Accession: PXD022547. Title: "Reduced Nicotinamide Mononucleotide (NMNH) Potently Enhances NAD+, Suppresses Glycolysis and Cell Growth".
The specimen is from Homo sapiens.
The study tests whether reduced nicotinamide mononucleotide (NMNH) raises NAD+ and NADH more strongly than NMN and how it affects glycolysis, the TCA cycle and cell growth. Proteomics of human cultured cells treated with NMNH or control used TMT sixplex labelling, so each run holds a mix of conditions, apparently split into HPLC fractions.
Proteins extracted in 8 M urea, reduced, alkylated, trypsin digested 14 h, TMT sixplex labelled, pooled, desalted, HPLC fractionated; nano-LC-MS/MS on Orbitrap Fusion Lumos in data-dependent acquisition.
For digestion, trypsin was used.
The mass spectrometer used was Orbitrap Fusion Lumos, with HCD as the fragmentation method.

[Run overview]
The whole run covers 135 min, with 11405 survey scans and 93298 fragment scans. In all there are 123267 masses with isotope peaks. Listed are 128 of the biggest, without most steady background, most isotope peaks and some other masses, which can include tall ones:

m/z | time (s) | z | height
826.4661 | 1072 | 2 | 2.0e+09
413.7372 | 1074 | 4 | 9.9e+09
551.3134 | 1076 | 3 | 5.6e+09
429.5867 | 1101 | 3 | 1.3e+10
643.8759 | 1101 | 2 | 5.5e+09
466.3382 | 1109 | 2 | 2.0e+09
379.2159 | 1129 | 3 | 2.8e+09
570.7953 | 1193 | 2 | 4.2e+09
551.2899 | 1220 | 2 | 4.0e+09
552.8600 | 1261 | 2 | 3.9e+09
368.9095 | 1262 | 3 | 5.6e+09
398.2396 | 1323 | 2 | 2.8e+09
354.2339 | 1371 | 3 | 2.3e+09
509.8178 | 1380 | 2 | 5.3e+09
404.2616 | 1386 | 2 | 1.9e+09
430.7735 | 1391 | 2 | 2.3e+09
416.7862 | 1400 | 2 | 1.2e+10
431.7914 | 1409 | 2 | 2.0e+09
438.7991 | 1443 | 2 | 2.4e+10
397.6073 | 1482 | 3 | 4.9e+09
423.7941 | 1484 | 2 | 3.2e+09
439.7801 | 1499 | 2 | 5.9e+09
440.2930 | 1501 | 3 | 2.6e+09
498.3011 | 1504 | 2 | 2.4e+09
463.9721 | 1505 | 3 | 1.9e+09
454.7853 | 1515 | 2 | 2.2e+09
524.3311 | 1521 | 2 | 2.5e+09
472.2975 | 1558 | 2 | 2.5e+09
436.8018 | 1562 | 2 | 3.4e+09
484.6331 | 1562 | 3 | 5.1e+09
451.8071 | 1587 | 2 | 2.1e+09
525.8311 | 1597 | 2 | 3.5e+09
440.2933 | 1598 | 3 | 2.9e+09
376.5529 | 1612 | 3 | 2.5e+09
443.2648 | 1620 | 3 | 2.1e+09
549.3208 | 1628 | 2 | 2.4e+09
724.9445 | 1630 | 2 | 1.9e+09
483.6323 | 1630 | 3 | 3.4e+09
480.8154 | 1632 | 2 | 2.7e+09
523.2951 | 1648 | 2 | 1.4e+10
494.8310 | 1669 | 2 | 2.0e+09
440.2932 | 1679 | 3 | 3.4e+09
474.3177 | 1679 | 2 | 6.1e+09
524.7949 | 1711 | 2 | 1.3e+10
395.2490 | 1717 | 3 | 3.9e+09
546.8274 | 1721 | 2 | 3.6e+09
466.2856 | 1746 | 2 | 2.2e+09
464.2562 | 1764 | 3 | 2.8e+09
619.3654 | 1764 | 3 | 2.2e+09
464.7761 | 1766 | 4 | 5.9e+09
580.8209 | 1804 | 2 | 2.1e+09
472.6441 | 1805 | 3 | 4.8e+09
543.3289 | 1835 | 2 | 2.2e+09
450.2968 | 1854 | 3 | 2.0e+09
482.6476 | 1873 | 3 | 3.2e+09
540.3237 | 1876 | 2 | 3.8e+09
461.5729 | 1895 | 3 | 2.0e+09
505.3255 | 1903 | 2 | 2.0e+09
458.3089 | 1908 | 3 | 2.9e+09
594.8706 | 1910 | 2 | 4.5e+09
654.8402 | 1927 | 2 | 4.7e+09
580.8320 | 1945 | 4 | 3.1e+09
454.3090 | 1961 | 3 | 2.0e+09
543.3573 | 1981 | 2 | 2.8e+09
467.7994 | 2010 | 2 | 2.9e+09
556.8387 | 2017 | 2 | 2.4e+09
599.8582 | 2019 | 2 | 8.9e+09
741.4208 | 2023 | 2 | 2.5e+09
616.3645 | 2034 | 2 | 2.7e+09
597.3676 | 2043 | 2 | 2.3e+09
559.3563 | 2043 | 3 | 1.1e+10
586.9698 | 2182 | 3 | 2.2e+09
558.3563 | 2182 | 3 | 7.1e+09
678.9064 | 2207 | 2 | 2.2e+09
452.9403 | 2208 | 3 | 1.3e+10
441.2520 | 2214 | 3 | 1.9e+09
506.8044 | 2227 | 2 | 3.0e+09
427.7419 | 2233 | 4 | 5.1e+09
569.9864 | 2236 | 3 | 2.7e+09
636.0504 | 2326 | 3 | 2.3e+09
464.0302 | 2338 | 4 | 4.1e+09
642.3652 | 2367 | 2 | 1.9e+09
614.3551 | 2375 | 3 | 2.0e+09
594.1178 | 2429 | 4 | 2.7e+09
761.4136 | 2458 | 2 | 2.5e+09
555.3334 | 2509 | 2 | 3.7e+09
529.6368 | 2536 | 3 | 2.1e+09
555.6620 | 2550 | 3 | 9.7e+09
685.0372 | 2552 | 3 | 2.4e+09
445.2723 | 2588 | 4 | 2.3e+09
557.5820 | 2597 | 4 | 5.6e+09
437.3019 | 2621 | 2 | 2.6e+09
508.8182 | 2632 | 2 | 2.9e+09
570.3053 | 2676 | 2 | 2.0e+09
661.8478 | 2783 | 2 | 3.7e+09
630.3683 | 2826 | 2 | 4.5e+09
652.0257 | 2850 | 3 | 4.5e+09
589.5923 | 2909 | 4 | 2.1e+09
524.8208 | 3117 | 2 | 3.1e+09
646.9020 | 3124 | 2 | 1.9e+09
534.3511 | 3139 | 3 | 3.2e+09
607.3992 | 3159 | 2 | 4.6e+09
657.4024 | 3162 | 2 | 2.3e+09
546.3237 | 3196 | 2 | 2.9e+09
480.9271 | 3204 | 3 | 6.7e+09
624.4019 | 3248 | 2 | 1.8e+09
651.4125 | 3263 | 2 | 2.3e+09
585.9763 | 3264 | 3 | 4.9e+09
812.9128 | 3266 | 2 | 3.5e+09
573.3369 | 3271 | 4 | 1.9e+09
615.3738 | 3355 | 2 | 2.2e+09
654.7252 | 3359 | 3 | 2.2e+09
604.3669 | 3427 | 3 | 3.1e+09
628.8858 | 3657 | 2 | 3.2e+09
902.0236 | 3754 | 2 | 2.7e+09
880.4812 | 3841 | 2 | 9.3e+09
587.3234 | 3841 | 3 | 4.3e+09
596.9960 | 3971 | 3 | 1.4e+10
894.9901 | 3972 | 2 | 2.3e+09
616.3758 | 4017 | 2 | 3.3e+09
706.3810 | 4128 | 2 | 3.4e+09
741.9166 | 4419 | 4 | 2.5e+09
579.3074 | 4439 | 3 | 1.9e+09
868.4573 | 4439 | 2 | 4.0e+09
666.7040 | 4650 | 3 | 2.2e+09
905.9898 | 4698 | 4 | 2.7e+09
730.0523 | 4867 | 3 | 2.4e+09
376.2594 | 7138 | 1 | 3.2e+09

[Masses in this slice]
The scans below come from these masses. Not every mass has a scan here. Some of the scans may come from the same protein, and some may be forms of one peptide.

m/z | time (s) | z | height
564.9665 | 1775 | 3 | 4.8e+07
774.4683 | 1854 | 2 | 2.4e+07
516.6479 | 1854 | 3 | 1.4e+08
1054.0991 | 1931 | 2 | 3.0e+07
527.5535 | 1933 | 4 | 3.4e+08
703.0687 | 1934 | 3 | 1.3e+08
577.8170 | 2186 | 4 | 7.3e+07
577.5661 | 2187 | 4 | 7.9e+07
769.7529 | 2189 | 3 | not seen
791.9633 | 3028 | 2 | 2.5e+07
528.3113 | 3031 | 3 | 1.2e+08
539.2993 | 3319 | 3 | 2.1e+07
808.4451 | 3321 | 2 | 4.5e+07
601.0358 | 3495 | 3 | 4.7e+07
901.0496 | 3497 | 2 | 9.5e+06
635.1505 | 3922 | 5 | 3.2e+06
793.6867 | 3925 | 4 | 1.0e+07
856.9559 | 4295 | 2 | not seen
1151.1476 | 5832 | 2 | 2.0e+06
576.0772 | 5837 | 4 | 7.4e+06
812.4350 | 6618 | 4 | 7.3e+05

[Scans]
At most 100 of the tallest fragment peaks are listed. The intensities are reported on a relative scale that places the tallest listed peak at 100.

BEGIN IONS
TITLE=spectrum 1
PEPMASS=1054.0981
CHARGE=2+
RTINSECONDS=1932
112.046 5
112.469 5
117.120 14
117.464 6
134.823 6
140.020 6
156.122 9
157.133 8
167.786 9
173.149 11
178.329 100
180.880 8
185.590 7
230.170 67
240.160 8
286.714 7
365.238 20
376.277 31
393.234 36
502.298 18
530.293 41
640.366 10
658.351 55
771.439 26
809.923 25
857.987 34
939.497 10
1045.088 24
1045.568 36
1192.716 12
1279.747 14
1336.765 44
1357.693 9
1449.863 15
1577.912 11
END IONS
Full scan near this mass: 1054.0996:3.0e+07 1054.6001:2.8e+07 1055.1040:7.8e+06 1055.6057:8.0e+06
Labelled peaks: 230.17 (cleaved tag); 365.24 (a1); 376.28 (y1); 393.23 (b1); 502.30 (a2); 530.29 (b2); 658.35 (b3); 771.44 (b4); 809.92 (b10++); 857.99 (y11++); 1045.09 (p-H2O++); 1192.72 (y6); 1279.75 (y7); 1336.77 (y8); 1449.86 (y9); 1577.91 (y10)
Sequence: (+229.16)-YHQIGSGK(+229.16)C(+57.02)EIK(+229.16)
Assignment confidence: high

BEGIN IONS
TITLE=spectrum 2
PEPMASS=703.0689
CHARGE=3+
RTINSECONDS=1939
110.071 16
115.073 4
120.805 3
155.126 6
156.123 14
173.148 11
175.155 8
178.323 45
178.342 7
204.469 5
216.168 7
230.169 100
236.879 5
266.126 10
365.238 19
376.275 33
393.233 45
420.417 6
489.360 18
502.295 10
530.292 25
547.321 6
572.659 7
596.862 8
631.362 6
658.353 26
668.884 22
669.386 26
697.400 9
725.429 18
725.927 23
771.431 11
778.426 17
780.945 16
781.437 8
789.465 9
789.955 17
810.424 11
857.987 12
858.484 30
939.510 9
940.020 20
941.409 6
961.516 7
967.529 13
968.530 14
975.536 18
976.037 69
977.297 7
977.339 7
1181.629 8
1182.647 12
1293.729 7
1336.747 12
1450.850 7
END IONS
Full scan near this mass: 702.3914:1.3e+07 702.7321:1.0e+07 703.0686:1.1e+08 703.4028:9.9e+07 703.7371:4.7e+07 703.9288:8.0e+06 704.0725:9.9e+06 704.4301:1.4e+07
Same neutral mass as scan 1, in a different charge state and at about the same time. Recurring here: scan 1's b1, b2, b3, b4, y1, y8 and y11++.
Labelled peaks: 110.07 (imm(H)); 230.17 (cleaved tag); 365.24 (a1); 376.28 (y1); 393.23 (b1); 489.36 (y2); 502.30 (a2); 530.29 (b2); 596.86 (y6++); 631.36 (y7-H2O++); 658.35 (b3); 668.88 (y8++); 669.39 (y8++ 13C); 697.40 (p-NH3+++); 725.43 (y9++); 725.93 (y9++ 13C); 771.43 (b4); 778.43 (y4); 780.95 (y10-NH3++); 789.47 (y10++); 857.99 (y11++); 1336.75 (y8)
Sequence: (+229.16)-YHQIGSGK(+229.16)C(+57.02)EIK(+229.16)
Assignment confidence: high

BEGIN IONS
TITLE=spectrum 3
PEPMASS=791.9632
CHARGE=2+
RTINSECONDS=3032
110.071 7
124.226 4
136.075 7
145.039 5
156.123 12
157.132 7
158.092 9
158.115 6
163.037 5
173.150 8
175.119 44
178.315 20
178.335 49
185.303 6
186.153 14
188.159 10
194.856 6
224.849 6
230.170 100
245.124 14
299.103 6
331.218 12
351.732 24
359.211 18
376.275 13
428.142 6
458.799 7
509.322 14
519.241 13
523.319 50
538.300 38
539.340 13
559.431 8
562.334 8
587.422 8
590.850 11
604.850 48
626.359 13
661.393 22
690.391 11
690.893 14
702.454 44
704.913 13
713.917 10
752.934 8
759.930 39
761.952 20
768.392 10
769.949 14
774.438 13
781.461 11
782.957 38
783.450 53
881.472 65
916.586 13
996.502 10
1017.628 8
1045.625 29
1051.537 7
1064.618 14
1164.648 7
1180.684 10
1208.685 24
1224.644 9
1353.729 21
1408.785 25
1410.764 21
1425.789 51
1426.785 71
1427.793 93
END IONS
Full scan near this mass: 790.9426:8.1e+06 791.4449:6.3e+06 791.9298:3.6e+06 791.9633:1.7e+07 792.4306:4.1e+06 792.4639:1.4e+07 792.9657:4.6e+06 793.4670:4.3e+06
Labelled peaks: 136.08 (imm(Y)); 158.09 (y1-NH3); 175.12 (y1); 230.17 (cleaved tag); 245.12 (y2-NH3); 458.80 (b4++); 523.32 (b5++); 538.30 (y4); 559.43 (a1); 587.42 (b1); 604.85 (b6++); 661.39 (b7++); 702.45 (b2); 704.91 (b8++); 768.39 (y6); 782.96 (p-H2O++); 783.45 (p-NH3++); 881.47 (y7); 916.59 (b4); 996.50 (y8); 1017.63 (a5); 1045.63 (b5); 1208.69 (b6); 1408.79 (b8)
Sequence: (+229.16)-K(+229.16)DLTEYLSR
Assignment confidence: high

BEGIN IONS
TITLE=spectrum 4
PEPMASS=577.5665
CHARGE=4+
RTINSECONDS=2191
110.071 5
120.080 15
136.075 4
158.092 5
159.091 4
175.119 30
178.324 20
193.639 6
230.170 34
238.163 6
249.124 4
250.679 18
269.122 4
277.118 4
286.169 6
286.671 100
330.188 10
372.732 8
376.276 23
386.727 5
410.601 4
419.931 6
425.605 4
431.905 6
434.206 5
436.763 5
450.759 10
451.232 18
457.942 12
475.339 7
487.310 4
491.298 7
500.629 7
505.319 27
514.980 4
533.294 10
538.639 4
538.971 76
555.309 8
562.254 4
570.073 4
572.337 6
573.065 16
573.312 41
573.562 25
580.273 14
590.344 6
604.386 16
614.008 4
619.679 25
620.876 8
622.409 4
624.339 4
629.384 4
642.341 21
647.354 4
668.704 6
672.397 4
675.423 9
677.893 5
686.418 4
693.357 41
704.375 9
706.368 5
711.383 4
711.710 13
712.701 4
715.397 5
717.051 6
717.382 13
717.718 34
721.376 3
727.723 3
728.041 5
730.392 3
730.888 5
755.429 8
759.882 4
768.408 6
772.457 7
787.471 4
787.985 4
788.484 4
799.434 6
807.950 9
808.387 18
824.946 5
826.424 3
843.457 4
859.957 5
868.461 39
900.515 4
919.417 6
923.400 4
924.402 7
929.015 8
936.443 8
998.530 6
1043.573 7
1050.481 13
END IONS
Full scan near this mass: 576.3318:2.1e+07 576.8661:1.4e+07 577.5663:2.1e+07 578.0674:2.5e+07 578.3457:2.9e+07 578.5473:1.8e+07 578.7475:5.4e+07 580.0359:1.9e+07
Labelled peaks: 120.08 (imm(F)); 158.09 (y1-NH3); 175.12 (y1); 193.64 (b1++); 230.17 (cleaved tag); 249.12 (int EF-CO); 277.12 (int EF); 286.67 (b3++); 330.19 (b4++); 386.73 (b5++); 419.93 (b7+++); 434.21 (y3-NH3); 450.76 (b6++); 451.23 (y3); 457.94 (b8+++); 500.63 (b9+++); 538.97 (b10+++); 555.31 (b3-NH3); 562.25 (y4-H2O); 572.34 (b3); 573.07 (p-H2O++++); 573.31 (p-NH3++++); 573.56 (p-NH3++++ 13C); 580.27 (y4); 619.68 (b12+++); 620.88 (b7-NH3++); 629.38 (b7++); 642.34 (b4-NH3); 668.70 (b13+++); 677.89 (b8-NH3++); 686.42 (b8++); 693.36 (y5); 704.38 (y9++); 711.71 (b14+++); 715.40 (int K(+229.16)NQD); 755.43 (b5-NH3); 759.88 (y10-NH3++); 768.41 (y10++); 772.46 (b5); 799.43 (b10-NH3++); 807.95 (b10++); 808.39 (y6); 824.95 (y11++); 859.96 (y12-NH3++); 868.46 (y12++); 900.52 (b6); 919.42 (y7-NH3); 929.02 (b12++); 936.44 (y7); 1050.48 (y8)
Sequence: (+229.16)-RADSLQK(+229.16)NQDLEFER
Assignment confidence: high

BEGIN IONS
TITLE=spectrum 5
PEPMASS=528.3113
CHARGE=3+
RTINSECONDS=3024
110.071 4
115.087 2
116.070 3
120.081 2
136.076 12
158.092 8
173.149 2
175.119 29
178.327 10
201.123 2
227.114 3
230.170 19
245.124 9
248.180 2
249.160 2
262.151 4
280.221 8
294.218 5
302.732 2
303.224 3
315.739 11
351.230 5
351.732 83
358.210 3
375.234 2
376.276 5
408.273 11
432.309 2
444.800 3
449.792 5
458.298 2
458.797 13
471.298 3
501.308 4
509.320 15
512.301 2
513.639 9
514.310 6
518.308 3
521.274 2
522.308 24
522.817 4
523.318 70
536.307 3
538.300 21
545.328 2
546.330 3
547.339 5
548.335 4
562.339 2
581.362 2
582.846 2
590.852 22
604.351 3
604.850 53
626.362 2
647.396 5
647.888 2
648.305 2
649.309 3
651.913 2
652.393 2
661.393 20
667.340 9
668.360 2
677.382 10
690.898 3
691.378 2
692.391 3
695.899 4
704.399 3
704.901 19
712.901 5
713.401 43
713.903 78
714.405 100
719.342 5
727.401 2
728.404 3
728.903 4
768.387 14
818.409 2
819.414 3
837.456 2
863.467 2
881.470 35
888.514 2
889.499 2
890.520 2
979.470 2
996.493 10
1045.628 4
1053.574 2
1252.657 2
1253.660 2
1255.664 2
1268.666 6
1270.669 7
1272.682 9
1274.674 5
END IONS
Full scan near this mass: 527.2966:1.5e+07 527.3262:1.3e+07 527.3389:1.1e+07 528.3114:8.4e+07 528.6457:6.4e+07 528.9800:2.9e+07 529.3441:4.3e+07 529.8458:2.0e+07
The same neutral mass as scan 3, in a different charge state and at about the same time. Shared peaks include that scan's b6++, b7++, b8++, y1, y4, y6, y7 and y8.
Labelled peaks: 136.08 (imm(Y)); 158.09 (y1-NH3); 175.12 (y1); 201.12 (int LS); 230.17 (cleaved tag); 245.12 (y2-NH3); 262.15 (y2); 294.22 (b1++); 351.73 (b2++); 358.21 (y3-NH3); 375.23 (y3); 408.27 (b3++); 449.79 (b4-H2O++); 458.80 (b4++); 514.31 (b5-H2O++); 521.27 (y4-NH3); 522.31 (p-H2O+++); 523.32 (b5++); 538.30 (y4); 604.85 (b6++); 652.39 (b7-H2O++); 661.39 (b7++); 667.34 (y5); 695.90 (b8-H2O++); 704.90 (b8++); 768.39 (y6); 863.47 (y7-H2O); 881.47 (y7); 979.47 (y8-NH3); 996.49 (y8); 1045.63 (b5)
Sequence: (+229.16)-K(+229.16)DLTEYLSR
Assignment confidence: high

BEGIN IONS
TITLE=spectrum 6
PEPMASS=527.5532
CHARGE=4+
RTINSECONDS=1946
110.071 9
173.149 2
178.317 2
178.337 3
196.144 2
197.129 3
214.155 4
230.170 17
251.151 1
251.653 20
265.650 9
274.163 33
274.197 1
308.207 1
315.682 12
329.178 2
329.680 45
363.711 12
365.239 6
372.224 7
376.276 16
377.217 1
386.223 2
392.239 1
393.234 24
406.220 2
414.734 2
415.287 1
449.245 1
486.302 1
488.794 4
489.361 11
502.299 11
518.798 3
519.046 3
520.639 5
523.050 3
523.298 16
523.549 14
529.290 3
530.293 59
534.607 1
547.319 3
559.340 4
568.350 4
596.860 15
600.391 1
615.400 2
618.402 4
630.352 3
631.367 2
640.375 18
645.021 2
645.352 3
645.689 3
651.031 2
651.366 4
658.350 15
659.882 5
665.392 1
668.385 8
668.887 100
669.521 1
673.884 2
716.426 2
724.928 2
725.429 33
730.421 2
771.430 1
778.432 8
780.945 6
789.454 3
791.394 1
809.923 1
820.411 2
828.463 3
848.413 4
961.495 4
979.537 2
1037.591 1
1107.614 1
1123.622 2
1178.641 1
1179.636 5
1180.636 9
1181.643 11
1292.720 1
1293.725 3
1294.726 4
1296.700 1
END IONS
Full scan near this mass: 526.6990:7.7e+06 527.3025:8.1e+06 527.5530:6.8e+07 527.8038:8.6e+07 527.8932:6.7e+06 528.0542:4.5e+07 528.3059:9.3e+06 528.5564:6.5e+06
Same neutral mass as scan 2, at another charge and at about the same time. Recurring here: that scan's b4, y1, y2, y4, y6++, y8++, y9++ and y10++.
Labelled peaks: 110.07 (imm(H)); 230.17 (cleaved tag); 265.65 (b2++); 329.68 (b3++); 365.24 (a1); 376.28 (y1); 377.22 (b4-H2O++); 386.22 (b4++); 393.23 (b1); 406.22 (b5-NH3++); 414.73 (b5++); 415.29 (int GK(+229.16)); 449.25 (b6-H2O++); 489.36 (y2); 502.30 (a2); 523.05 (p-H2O++++); 523.30 (p-NH3++++); 523.55 (p-NH3++++ 13C); 530.29 (b2); 559.34 (y5-H2O++); 568.35 (y5++); 596.86 (y6++); 600.39 (y3-H2O); 618.40 (y3); 630.35 (a3); 631.37 (y7-H2O++); 640.38 (y7++); 658.35 (b3); 659.88 (y8-H2O++); 665.39 (b8++); 668.89 (y8++); 716.43 (y9-H2O++); 725.43 (y9++); 771.43 (b4); 778.43 (y4); 780.95 (y10-NH3++); 789.45 (y10++); 809.92 (b10++); 828.46 (b5)
Sequence: (+229.16)-YHQIGSGK(+229.16)C(+57.02)EIK(+229.16)
Assignment confidence: high

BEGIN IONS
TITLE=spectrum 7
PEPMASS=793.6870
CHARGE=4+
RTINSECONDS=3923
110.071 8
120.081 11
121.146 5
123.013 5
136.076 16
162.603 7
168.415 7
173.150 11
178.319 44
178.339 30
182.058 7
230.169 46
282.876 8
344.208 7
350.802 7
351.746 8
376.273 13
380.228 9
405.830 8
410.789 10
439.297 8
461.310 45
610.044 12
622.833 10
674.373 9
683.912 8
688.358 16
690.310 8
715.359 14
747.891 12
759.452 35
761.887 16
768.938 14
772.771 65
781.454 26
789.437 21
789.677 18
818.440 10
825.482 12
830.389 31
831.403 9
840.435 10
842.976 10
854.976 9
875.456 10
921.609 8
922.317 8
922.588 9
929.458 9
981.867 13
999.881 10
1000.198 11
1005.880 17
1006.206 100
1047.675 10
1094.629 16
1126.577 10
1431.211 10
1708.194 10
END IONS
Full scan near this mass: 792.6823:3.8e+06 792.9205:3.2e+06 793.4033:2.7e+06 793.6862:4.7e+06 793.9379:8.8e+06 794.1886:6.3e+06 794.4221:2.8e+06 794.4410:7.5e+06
Labelled peaks: 120.08 (imm(F)); 230.17 (cleaved tag); 344.21 (b1); 376.27 (y1); 410.79 (y3++); 461.31 (y4++); 622.83 (b7++); 688.36 (b8++); 715.36 (b4); 761.89 (b9++); 768.94 (y10++); 781.45 (y15+++); 789.44 (p-NH3++++); 818.44 (b10++); 825.48 (y11++); 830.39 (b5); 875.46 (b12++); 921.61 (y4)
Sequence: (+229.16)-NQQDDGK(+229.16)MFIGGLSWDTSK(+229.16)K(+229.16)
Assignment confidence: high

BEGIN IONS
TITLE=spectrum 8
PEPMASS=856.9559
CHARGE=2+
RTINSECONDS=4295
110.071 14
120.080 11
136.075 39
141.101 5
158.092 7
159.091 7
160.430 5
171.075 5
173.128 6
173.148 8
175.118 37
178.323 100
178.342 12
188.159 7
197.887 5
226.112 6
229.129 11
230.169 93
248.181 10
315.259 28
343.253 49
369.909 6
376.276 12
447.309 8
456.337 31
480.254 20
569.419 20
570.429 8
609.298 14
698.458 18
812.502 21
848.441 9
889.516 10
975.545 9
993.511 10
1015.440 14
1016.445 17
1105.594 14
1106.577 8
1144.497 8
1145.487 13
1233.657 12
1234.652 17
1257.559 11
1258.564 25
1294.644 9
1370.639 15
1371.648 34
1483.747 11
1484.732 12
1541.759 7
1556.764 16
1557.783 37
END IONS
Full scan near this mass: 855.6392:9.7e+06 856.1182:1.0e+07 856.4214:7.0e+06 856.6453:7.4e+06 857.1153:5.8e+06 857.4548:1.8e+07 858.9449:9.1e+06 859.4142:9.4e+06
Labelled peaks: 136.08 (imm(Y)); 158.09 (y1-NH3); 175.12 (y1); 229.13 (y2-NH3); 230.17 (cleaved tag); 315.26 (a1); 343.25 (b1); 456.34 (b2); 480.25 (y4); 569.42 (b3); 609.30 (y5); 698.46 (b4); 812.50 (b5); 848.44 (p-NH3++); 1015.44 (y8); 1016.45 (y8 13C); 1144.50 (y9); 1233.66 (b8); 1234.65 (b8 13C); 1257.56 (y10); 1370.64 (y11)
Sequence: (+229.16)-LLLENYEEYAAR
Assignment confidence: high

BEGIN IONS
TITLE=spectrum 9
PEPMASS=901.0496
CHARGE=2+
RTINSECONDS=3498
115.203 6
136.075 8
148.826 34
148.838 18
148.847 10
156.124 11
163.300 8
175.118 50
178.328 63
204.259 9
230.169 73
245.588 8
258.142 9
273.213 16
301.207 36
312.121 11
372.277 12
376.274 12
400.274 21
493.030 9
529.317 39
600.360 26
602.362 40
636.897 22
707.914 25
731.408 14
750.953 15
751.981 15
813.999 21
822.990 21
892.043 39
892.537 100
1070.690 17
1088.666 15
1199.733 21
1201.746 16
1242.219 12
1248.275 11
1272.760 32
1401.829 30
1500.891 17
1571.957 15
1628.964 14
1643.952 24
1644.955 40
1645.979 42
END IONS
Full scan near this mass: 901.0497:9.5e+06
Labelled peaks: 175.12 (y1); 230.17 (cleaved tag); 258.14 (int GSI); 273.21 (a1); 301.21 (b1); 372.28 (a2); 400.27 (b2); 529.32 (b3); 600.36 (b4); 602.36 (y6); 636.90 (y10++); 707.91 (b10++); 731.41 (y7); 750.95 (y12++); 814.00 (b12++); 892.04 (p-H2O++); 892.54 (p-NH3++); 1070.69 (b6); 1088.67 (y8); 1199.73 (b7); 1201.75 (y9); 1272.76 (y10); 1401.83 (y11); 1500.89 (y12)
Sequence: (+229.16)-AVEALK(+229.16)EAGSIVR
Assignment confidence: high

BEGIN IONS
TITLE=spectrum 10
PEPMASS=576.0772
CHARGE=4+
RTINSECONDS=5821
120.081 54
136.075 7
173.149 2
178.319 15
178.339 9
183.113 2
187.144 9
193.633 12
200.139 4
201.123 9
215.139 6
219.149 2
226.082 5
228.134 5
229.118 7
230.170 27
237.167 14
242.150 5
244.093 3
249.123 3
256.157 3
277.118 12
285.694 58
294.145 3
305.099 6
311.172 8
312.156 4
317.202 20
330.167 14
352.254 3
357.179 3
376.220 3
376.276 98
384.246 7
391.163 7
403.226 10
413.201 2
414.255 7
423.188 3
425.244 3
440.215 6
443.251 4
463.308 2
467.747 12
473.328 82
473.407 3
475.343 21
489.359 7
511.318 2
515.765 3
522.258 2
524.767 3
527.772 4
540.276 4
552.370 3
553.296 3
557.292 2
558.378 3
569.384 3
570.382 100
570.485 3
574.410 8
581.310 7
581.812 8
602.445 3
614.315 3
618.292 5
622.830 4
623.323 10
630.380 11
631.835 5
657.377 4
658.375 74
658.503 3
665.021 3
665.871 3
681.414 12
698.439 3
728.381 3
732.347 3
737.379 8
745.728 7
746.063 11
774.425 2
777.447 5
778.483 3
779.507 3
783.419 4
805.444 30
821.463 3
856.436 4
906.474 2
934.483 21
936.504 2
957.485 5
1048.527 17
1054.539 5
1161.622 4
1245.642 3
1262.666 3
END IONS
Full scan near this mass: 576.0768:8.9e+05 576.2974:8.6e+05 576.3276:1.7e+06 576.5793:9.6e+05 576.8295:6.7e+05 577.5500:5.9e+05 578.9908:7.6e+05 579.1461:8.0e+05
Labelled peaks: 120.08 (imm(F)); 187.14 (int LT-CO); 200.14 (int NL-CO); 201.12 (int LD-CO); 215.14 (int LT); 226.08 (int EN-H2O); 228.13 (int NL); 229.12 (int LD); 230.17 (cleaved tag); 237.17 (y2++); 242.15 (int LQ); 244.09 (int EN); 249.12 (int FE-CO); 277.12 (int FE); 285.69 (y3++); 312.16 (int TLD-H2O); 317.20 (b1); 330.17 (int TLD); 357.18 (int ENL); 376.28 (y1); 391.16 (int FEN); 414.26 (b2); 443.25 (int LTLD); 473.33 (y2); 511.32 (y7-H2O++); 552.37 (y3-H2O); 570.38 (y3); 618.29 (int PPFFE); 630.38 (a4); 658.38 (b4); 681.41 (y4-NH3); 698.44 (y4); 777.45 (a5); 805.44 (b5); 934.48 (b6); 1048.53 (b7); 1161.62 (b8); 1245.64 (b9-NH3); 1262.67 (b9)
Sequence: (+229.16)-SPPFFENLTLDLQPPK(+229.16)
Assignment confidence: high

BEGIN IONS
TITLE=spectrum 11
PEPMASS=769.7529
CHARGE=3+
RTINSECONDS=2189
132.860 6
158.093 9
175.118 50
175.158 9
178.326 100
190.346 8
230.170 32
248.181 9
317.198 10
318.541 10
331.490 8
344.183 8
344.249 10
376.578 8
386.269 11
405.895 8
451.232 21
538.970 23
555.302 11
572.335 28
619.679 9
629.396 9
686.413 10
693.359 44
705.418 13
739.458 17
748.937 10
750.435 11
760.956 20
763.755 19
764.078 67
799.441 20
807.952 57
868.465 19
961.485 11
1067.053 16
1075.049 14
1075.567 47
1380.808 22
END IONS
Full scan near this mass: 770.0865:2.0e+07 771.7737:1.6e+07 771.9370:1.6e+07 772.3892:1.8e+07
The same neutral mass as scan 4, at another charge and at about the same time. Recurring here: that scan's b3, b7++, b8++, b10++, y1, y3, y5 and y12++.
Labelled peaks: 158.09 (y1-NH3); 175.12 (y1); 230.17 (cleaved tag); 386.27 (b1); 451.23 (y3); 555.30 (b3-NH3); 572.34 (b3); 629.40 (b7++); 686.41 (b8++); 693.36 (y5); 750.44 (b9++); 763.76 (p-H2O+++); 764.08 (p-NH3+++); 799.44 (b10-NH3++); 807.95 (b10++); 868.47 (y12++); 961.49 (y14++); 1067.05 (b14++)
Sequence: (+229.16)-RADSLQK(+229.16)NQDLEFER
Assignment confidence: high

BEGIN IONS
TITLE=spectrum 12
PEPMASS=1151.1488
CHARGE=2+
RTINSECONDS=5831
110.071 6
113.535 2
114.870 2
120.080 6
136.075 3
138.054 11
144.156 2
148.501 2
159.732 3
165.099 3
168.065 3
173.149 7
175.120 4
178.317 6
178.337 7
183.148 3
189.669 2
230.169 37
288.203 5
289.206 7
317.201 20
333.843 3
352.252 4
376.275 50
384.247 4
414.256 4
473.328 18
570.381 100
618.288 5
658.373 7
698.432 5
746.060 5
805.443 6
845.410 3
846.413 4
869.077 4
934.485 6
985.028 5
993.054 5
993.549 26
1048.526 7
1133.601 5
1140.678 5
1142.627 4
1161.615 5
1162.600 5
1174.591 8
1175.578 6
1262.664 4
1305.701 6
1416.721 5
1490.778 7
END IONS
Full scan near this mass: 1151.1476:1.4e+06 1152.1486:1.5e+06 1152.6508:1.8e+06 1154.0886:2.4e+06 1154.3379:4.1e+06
The same neutral mass as scan 10, in a different charge state and at about the same time. Shared peaks include that scan's b6, b7, b8, b9, y1, y2, y3 and y4.
Labelled peaks: 120.08 (imm(F)); 230.17 (cleaved tag); 289.21 (a1); 317.20 (b1); 376.28 (y1); 414.26 (b2); 473.33 (y2); 570.38 (y3); 618.29 (int PPFFE); 658.37 (b4); 698.43 (y4); 805.44 (b5); 934.49 (b6); 993.05 (y15++); 1048.53 (b7); 1140.68 (y8); 1142.63 (p-NH3++); 1161.62 (b8); 1262.66 (b9); 1490.78 (b11)
Sequence: (+229.16)-SPPFFENLTLDLQPPK(+229.16)
Assignment confidence: high

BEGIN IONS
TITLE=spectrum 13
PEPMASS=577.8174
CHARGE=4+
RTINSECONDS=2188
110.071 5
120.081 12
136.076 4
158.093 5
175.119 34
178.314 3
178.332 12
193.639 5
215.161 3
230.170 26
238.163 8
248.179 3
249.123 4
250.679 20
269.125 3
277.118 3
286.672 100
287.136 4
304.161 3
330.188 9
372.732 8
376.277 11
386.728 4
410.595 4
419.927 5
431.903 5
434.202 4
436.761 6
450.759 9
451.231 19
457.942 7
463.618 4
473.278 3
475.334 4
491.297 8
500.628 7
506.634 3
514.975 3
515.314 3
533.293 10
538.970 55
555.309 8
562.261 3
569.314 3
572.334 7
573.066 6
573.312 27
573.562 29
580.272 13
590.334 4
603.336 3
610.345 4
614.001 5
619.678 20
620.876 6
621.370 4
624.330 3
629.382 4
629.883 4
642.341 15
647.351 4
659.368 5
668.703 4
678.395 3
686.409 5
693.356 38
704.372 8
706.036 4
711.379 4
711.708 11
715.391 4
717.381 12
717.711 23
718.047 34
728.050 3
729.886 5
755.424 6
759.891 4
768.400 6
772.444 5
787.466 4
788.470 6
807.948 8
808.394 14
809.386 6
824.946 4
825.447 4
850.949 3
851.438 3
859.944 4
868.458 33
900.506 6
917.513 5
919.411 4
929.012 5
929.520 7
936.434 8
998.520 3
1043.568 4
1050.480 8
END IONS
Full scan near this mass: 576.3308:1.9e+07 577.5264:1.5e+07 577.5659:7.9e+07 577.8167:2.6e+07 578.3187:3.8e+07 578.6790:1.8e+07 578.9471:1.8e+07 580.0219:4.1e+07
Labelled peaks: 120.08 (imm(F)); 158.09 (y1-NH3); 175.12 (y1); 193.64 (b1++); 230.17 (cleaved tag); 249.12 (int EF-CO); 277.12 (int EF); 286.67 (b3++); 287.14 (y2-NH3); 304.16 (y2); 330.19 (b4++); 386.73 (b5++); 419.93 (b7+++); 434.20 (y3-NH3); 450.76 (b6++); 451.23 (y3); 457.94 (b8+++); 500.63 (b9+++); 538.97 (b10+++); 555.31 (b3-NH3); 562.26 (y4-H2O); 572.33 (b3); 573.07 (p-H2O++++); 573.31 (p-NH3++++); 573.56 (p-NH3++++ 13C); 580.27 (y4); 619.68 (b12+++); 620.88 (b7-NH3++); 629.38 (b7++); 629.88 (b7++ 13C); 642.34 (b4-NH3); 659.37 (b4); 668.70 (b13+++); 686.41 (b8++); 693.36 (y5); 704.37 (y9++); 711.71 (b14+++); 715.39 (int K(+229.16)NQD); 755.42 (b5-NH3); 759.89 (y10-NH3++); 768.40 (y10++); 772.44 (b5); 807.95 (b10++); 808.39 (y6); 824.95 (y11++); 825.45 (y11++ 13C); 859.94 (y12-NH3++); 868.46 (y12++); 900.51 (b6); 919.41 (y7-NH3); 929.01 (b12++); 929.52 (b12++ 13C); 936.43 (y7); 1050.48 (y8)
Sequence: (+229.16)-RADSLQK(+229.16)NQDLEFER as its M+1 isotope
Assignment confidence: high

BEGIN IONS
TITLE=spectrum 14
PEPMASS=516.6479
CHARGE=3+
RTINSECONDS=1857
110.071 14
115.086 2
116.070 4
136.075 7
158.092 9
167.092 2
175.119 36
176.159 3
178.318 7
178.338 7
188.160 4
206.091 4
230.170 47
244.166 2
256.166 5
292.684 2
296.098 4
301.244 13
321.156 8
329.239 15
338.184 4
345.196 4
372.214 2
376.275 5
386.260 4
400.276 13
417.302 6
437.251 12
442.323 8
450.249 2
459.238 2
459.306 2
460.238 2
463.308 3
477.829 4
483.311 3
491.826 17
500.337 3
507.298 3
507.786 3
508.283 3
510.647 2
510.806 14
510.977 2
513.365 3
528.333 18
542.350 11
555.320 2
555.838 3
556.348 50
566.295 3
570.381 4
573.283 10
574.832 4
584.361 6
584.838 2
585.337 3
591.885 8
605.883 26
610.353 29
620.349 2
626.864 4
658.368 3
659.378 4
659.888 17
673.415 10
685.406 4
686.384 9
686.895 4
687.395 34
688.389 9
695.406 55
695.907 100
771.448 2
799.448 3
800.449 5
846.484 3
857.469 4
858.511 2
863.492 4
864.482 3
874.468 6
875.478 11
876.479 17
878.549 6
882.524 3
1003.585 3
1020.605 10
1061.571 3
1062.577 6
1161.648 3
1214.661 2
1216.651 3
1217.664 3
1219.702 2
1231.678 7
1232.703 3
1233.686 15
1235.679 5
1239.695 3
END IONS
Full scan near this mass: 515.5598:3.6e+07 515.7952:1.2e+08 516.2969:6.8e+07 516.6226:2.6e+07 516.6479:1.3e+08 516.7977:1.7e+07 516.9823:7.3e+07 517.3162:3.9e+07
Labelled peaks: 136.08 (imm(Y)); 158.09 (y1-NH3); 175.12 (y1); 230.17 (cleaved tag); 301.24 (a1); 321.16 (y2-NH3); 329.24 (b1); 338.18 (y2); 400.28 (b2); 437.25 (y3); 483.31 (b5-NH3++); 491.83 (b5++); 500.34 (a3); 510.65 (p-H2O+++); 510.81 (y6++); 510.98 (p-NH3+++); 528.33 (b3); 556.35 (b6++); 566.30 (y4); 574.83 (y7++); 584.36 (int PK(+229.16)E); 605.88 (b7++); 610.35 (y8++); 1003.59 (y6-NH3); 1020.61 (y6); 1219.70 (y8)
Sequence: (+229.16)-VAQPK(+229.16)EVYR
Assignment confidence: high

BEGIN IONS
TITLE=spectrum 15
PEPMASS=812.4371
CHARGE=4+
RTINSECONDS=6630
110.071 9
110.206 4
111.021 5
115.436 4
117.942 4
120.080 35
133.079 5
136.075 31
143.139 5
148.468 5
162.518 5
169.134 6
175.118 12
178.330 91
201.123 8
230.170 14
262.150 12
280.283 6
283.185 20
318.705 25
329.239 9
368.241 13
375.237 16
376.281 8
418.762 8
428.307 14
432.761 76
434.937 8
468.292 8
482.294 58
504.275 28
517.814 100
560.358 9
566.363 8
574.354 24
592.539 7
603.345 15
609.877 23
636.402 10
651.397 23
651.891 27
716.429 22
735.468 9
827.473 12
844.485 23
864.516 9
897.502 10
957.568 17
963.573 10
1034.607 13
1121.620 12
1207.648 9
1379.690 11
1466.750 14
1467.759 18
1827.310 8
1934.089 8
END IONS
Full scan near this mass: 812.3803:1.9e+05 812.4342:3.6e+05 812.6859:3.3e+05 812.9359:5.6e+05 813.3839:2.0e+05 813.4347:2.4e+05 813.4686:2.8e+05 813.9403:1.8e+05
Labelled peaks: nothing assigned
Sequence: none found

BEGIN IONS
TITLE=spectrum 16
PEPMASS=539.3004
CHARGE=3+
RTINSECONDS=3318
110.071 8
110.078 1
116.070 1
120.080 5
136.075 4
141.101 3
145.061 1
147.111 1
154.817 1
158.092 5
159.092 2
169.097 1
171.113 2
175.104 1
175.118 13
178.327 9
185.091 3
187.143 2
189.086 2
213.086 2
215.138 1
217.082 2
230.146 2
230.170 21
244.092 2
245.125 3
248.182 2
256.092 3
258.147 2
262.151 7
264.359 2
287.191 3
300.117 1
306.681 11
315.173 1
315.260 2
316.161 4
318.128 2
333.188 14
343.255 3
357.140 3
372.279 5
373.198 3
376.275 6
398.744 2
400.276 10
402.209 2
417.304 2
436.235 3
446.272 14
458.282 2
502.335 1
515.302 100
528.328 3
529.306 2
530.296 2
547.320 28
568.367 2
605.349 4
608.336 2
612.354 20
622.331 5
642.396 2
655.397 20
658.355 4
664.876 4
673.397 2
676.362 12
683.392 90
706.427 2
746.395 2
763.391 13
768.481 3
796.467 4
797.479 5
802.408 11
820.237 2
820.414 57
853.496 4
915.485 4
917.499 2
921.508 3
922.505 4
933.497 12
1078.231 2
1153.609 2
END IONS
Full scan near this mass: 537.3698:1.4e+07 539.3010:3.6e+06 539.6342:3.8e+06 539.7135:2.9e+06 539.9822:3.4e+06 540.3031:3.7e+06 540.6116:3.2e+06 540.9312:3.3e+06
Labelled peaks: 141.10 (int PA-CO); 145.06 (int GS); 158.09 (y1-NH3); 169.10 (int PA); 171.11 (int LG); 175.12 (y1); 185.09 (int DP-CO); 187.14 (int TL-CO); 189.09 (int SE-CO); 213.09 (int DP); 215.14 (int TL); 217.08 (int SE); 230.17 (cleaved tag); 245.13 (y2-NH3); 258.15 (int LGS); 262.15 (y2); 287.19 (b1); 300.12 (int SET-H2O); 316.16 (y3-NH3); 318.13 (int SET); 333.19 (y3); 372.28 (a2); 373.20 (y7-H2O++); 400.28 (b2); 446.27 (y4); 515.30 (b3); 529.31 (y5-H2O); 530.30 (y5-NH3); 547.32 (y5); 612.35 (b4); 655.40 (a5); 658.36 (y6-H2O); 676.36 (y6); 683.39 (b5); 763.39 (y7); 802.41 (y8-H2O); 820.41 (y8); 853.50 (b7); 915.49 (y9-H2O); 933.50 (y9)
Sequence: (+229.16)-GLDPALGSETLASR
Assignment confidence: high

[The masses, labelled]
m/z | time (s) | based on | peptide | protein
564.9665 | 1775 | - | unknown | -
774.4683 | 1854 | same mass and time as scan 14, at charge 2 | (+229.16)-VAQPK(+229.16)EVYR | HNRNPDL
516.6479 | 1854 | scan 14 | (+229.16)-VAQPK(+229.16)EVYR | HNRNPDL
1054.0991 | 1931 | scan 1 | (+229.16)-YHQIGSGK(+229.16)C(+57.02)EIK(+229.16) | HNRNPDL
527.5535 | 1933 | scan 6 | (+229.16)-YHQIGSGK(+229.16)C(+57.02)EIK(+229.16) | HNRNPDL
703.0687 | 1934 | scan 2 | (+229.16)-YHQIGSGK(+229.16)C(+57.02)EIK(+229.16) | HNRNPDL
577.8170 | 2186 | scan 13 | (+229.16)-RADSLQK(+229.16)NQDLEFER as its M+1 isotope | ACO1
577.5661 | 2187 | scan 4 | (+229.16)-RADSLQK(+229.16)NQDLEFER | ACO1
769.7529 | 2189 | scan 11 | (+229.16)-RADSLQK(+229.16)NQDLEFER | ACO1
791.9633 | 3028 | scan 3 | (+229.16)-K(+229.16)DLTEYLSR | HNRNPDL
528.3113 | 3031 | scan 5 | (+229.16)-K(+229.16)DLTEYLSR | HNRNPDL
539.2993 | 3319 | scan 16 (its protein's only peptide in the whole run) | (+229.16)-GLDPALGSETLASR | KNSTRN (rests on one peptide)
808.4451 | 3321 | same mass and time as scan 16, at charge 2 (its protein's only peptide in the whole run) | (+229.16)-GLDPALGSETLASR | KNSTRN (rests on one peptide)
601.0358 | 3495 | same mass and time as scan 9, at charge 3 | (+229.16)-AVEALK(+229.16)EAGSIVR | DLG1 (or a close relative)
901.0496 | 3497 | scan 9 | (+229.16)-AVEALK(+229.16)EAGSIVR | DLG1 (or a close relative)
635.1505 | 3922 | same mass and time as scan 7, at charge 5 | (+229.16)-NQQDDGK(+229.16)MFIGGLSWDTSK(+229.16)K(+229.16) | HNRNPDL
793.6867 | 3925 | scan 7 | (+229.16)-NQQDDGK(+229.16)MFIGGLSWDTSK(+229.16)K(+229.16) | HNRNPDL
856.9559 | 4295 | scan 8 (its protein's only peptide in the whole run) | (+229.16)-LLLENYEEYAAR | UBE2S (rests on one peptide)
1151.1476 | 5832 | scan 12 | (+229.16)-SPPFFENLTLDLQPPK(+229.16) | ACO1
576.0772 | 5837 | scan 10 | (+229.16)-SPPFFENLTLDLQPPK(+229.16) | ACO1
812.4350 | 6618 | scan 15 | unknown | -

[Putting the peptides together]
- Scans 1, 2, 3, 5, 6, 7 and 14: 4 peptides of Heterogeneous nuclear ribonucleoprotein D-like (HNRNPDL, O14979). These scans cover residues 143-170 and 295-315 of its 420 residues.
- Scans 4, 10, 11, 12 and 13: 2 peptides of Cytoplasmic aconitate hydratase (ACO1, P21399). These scans cover residues 135-149 and 645-660 of its 889 residues.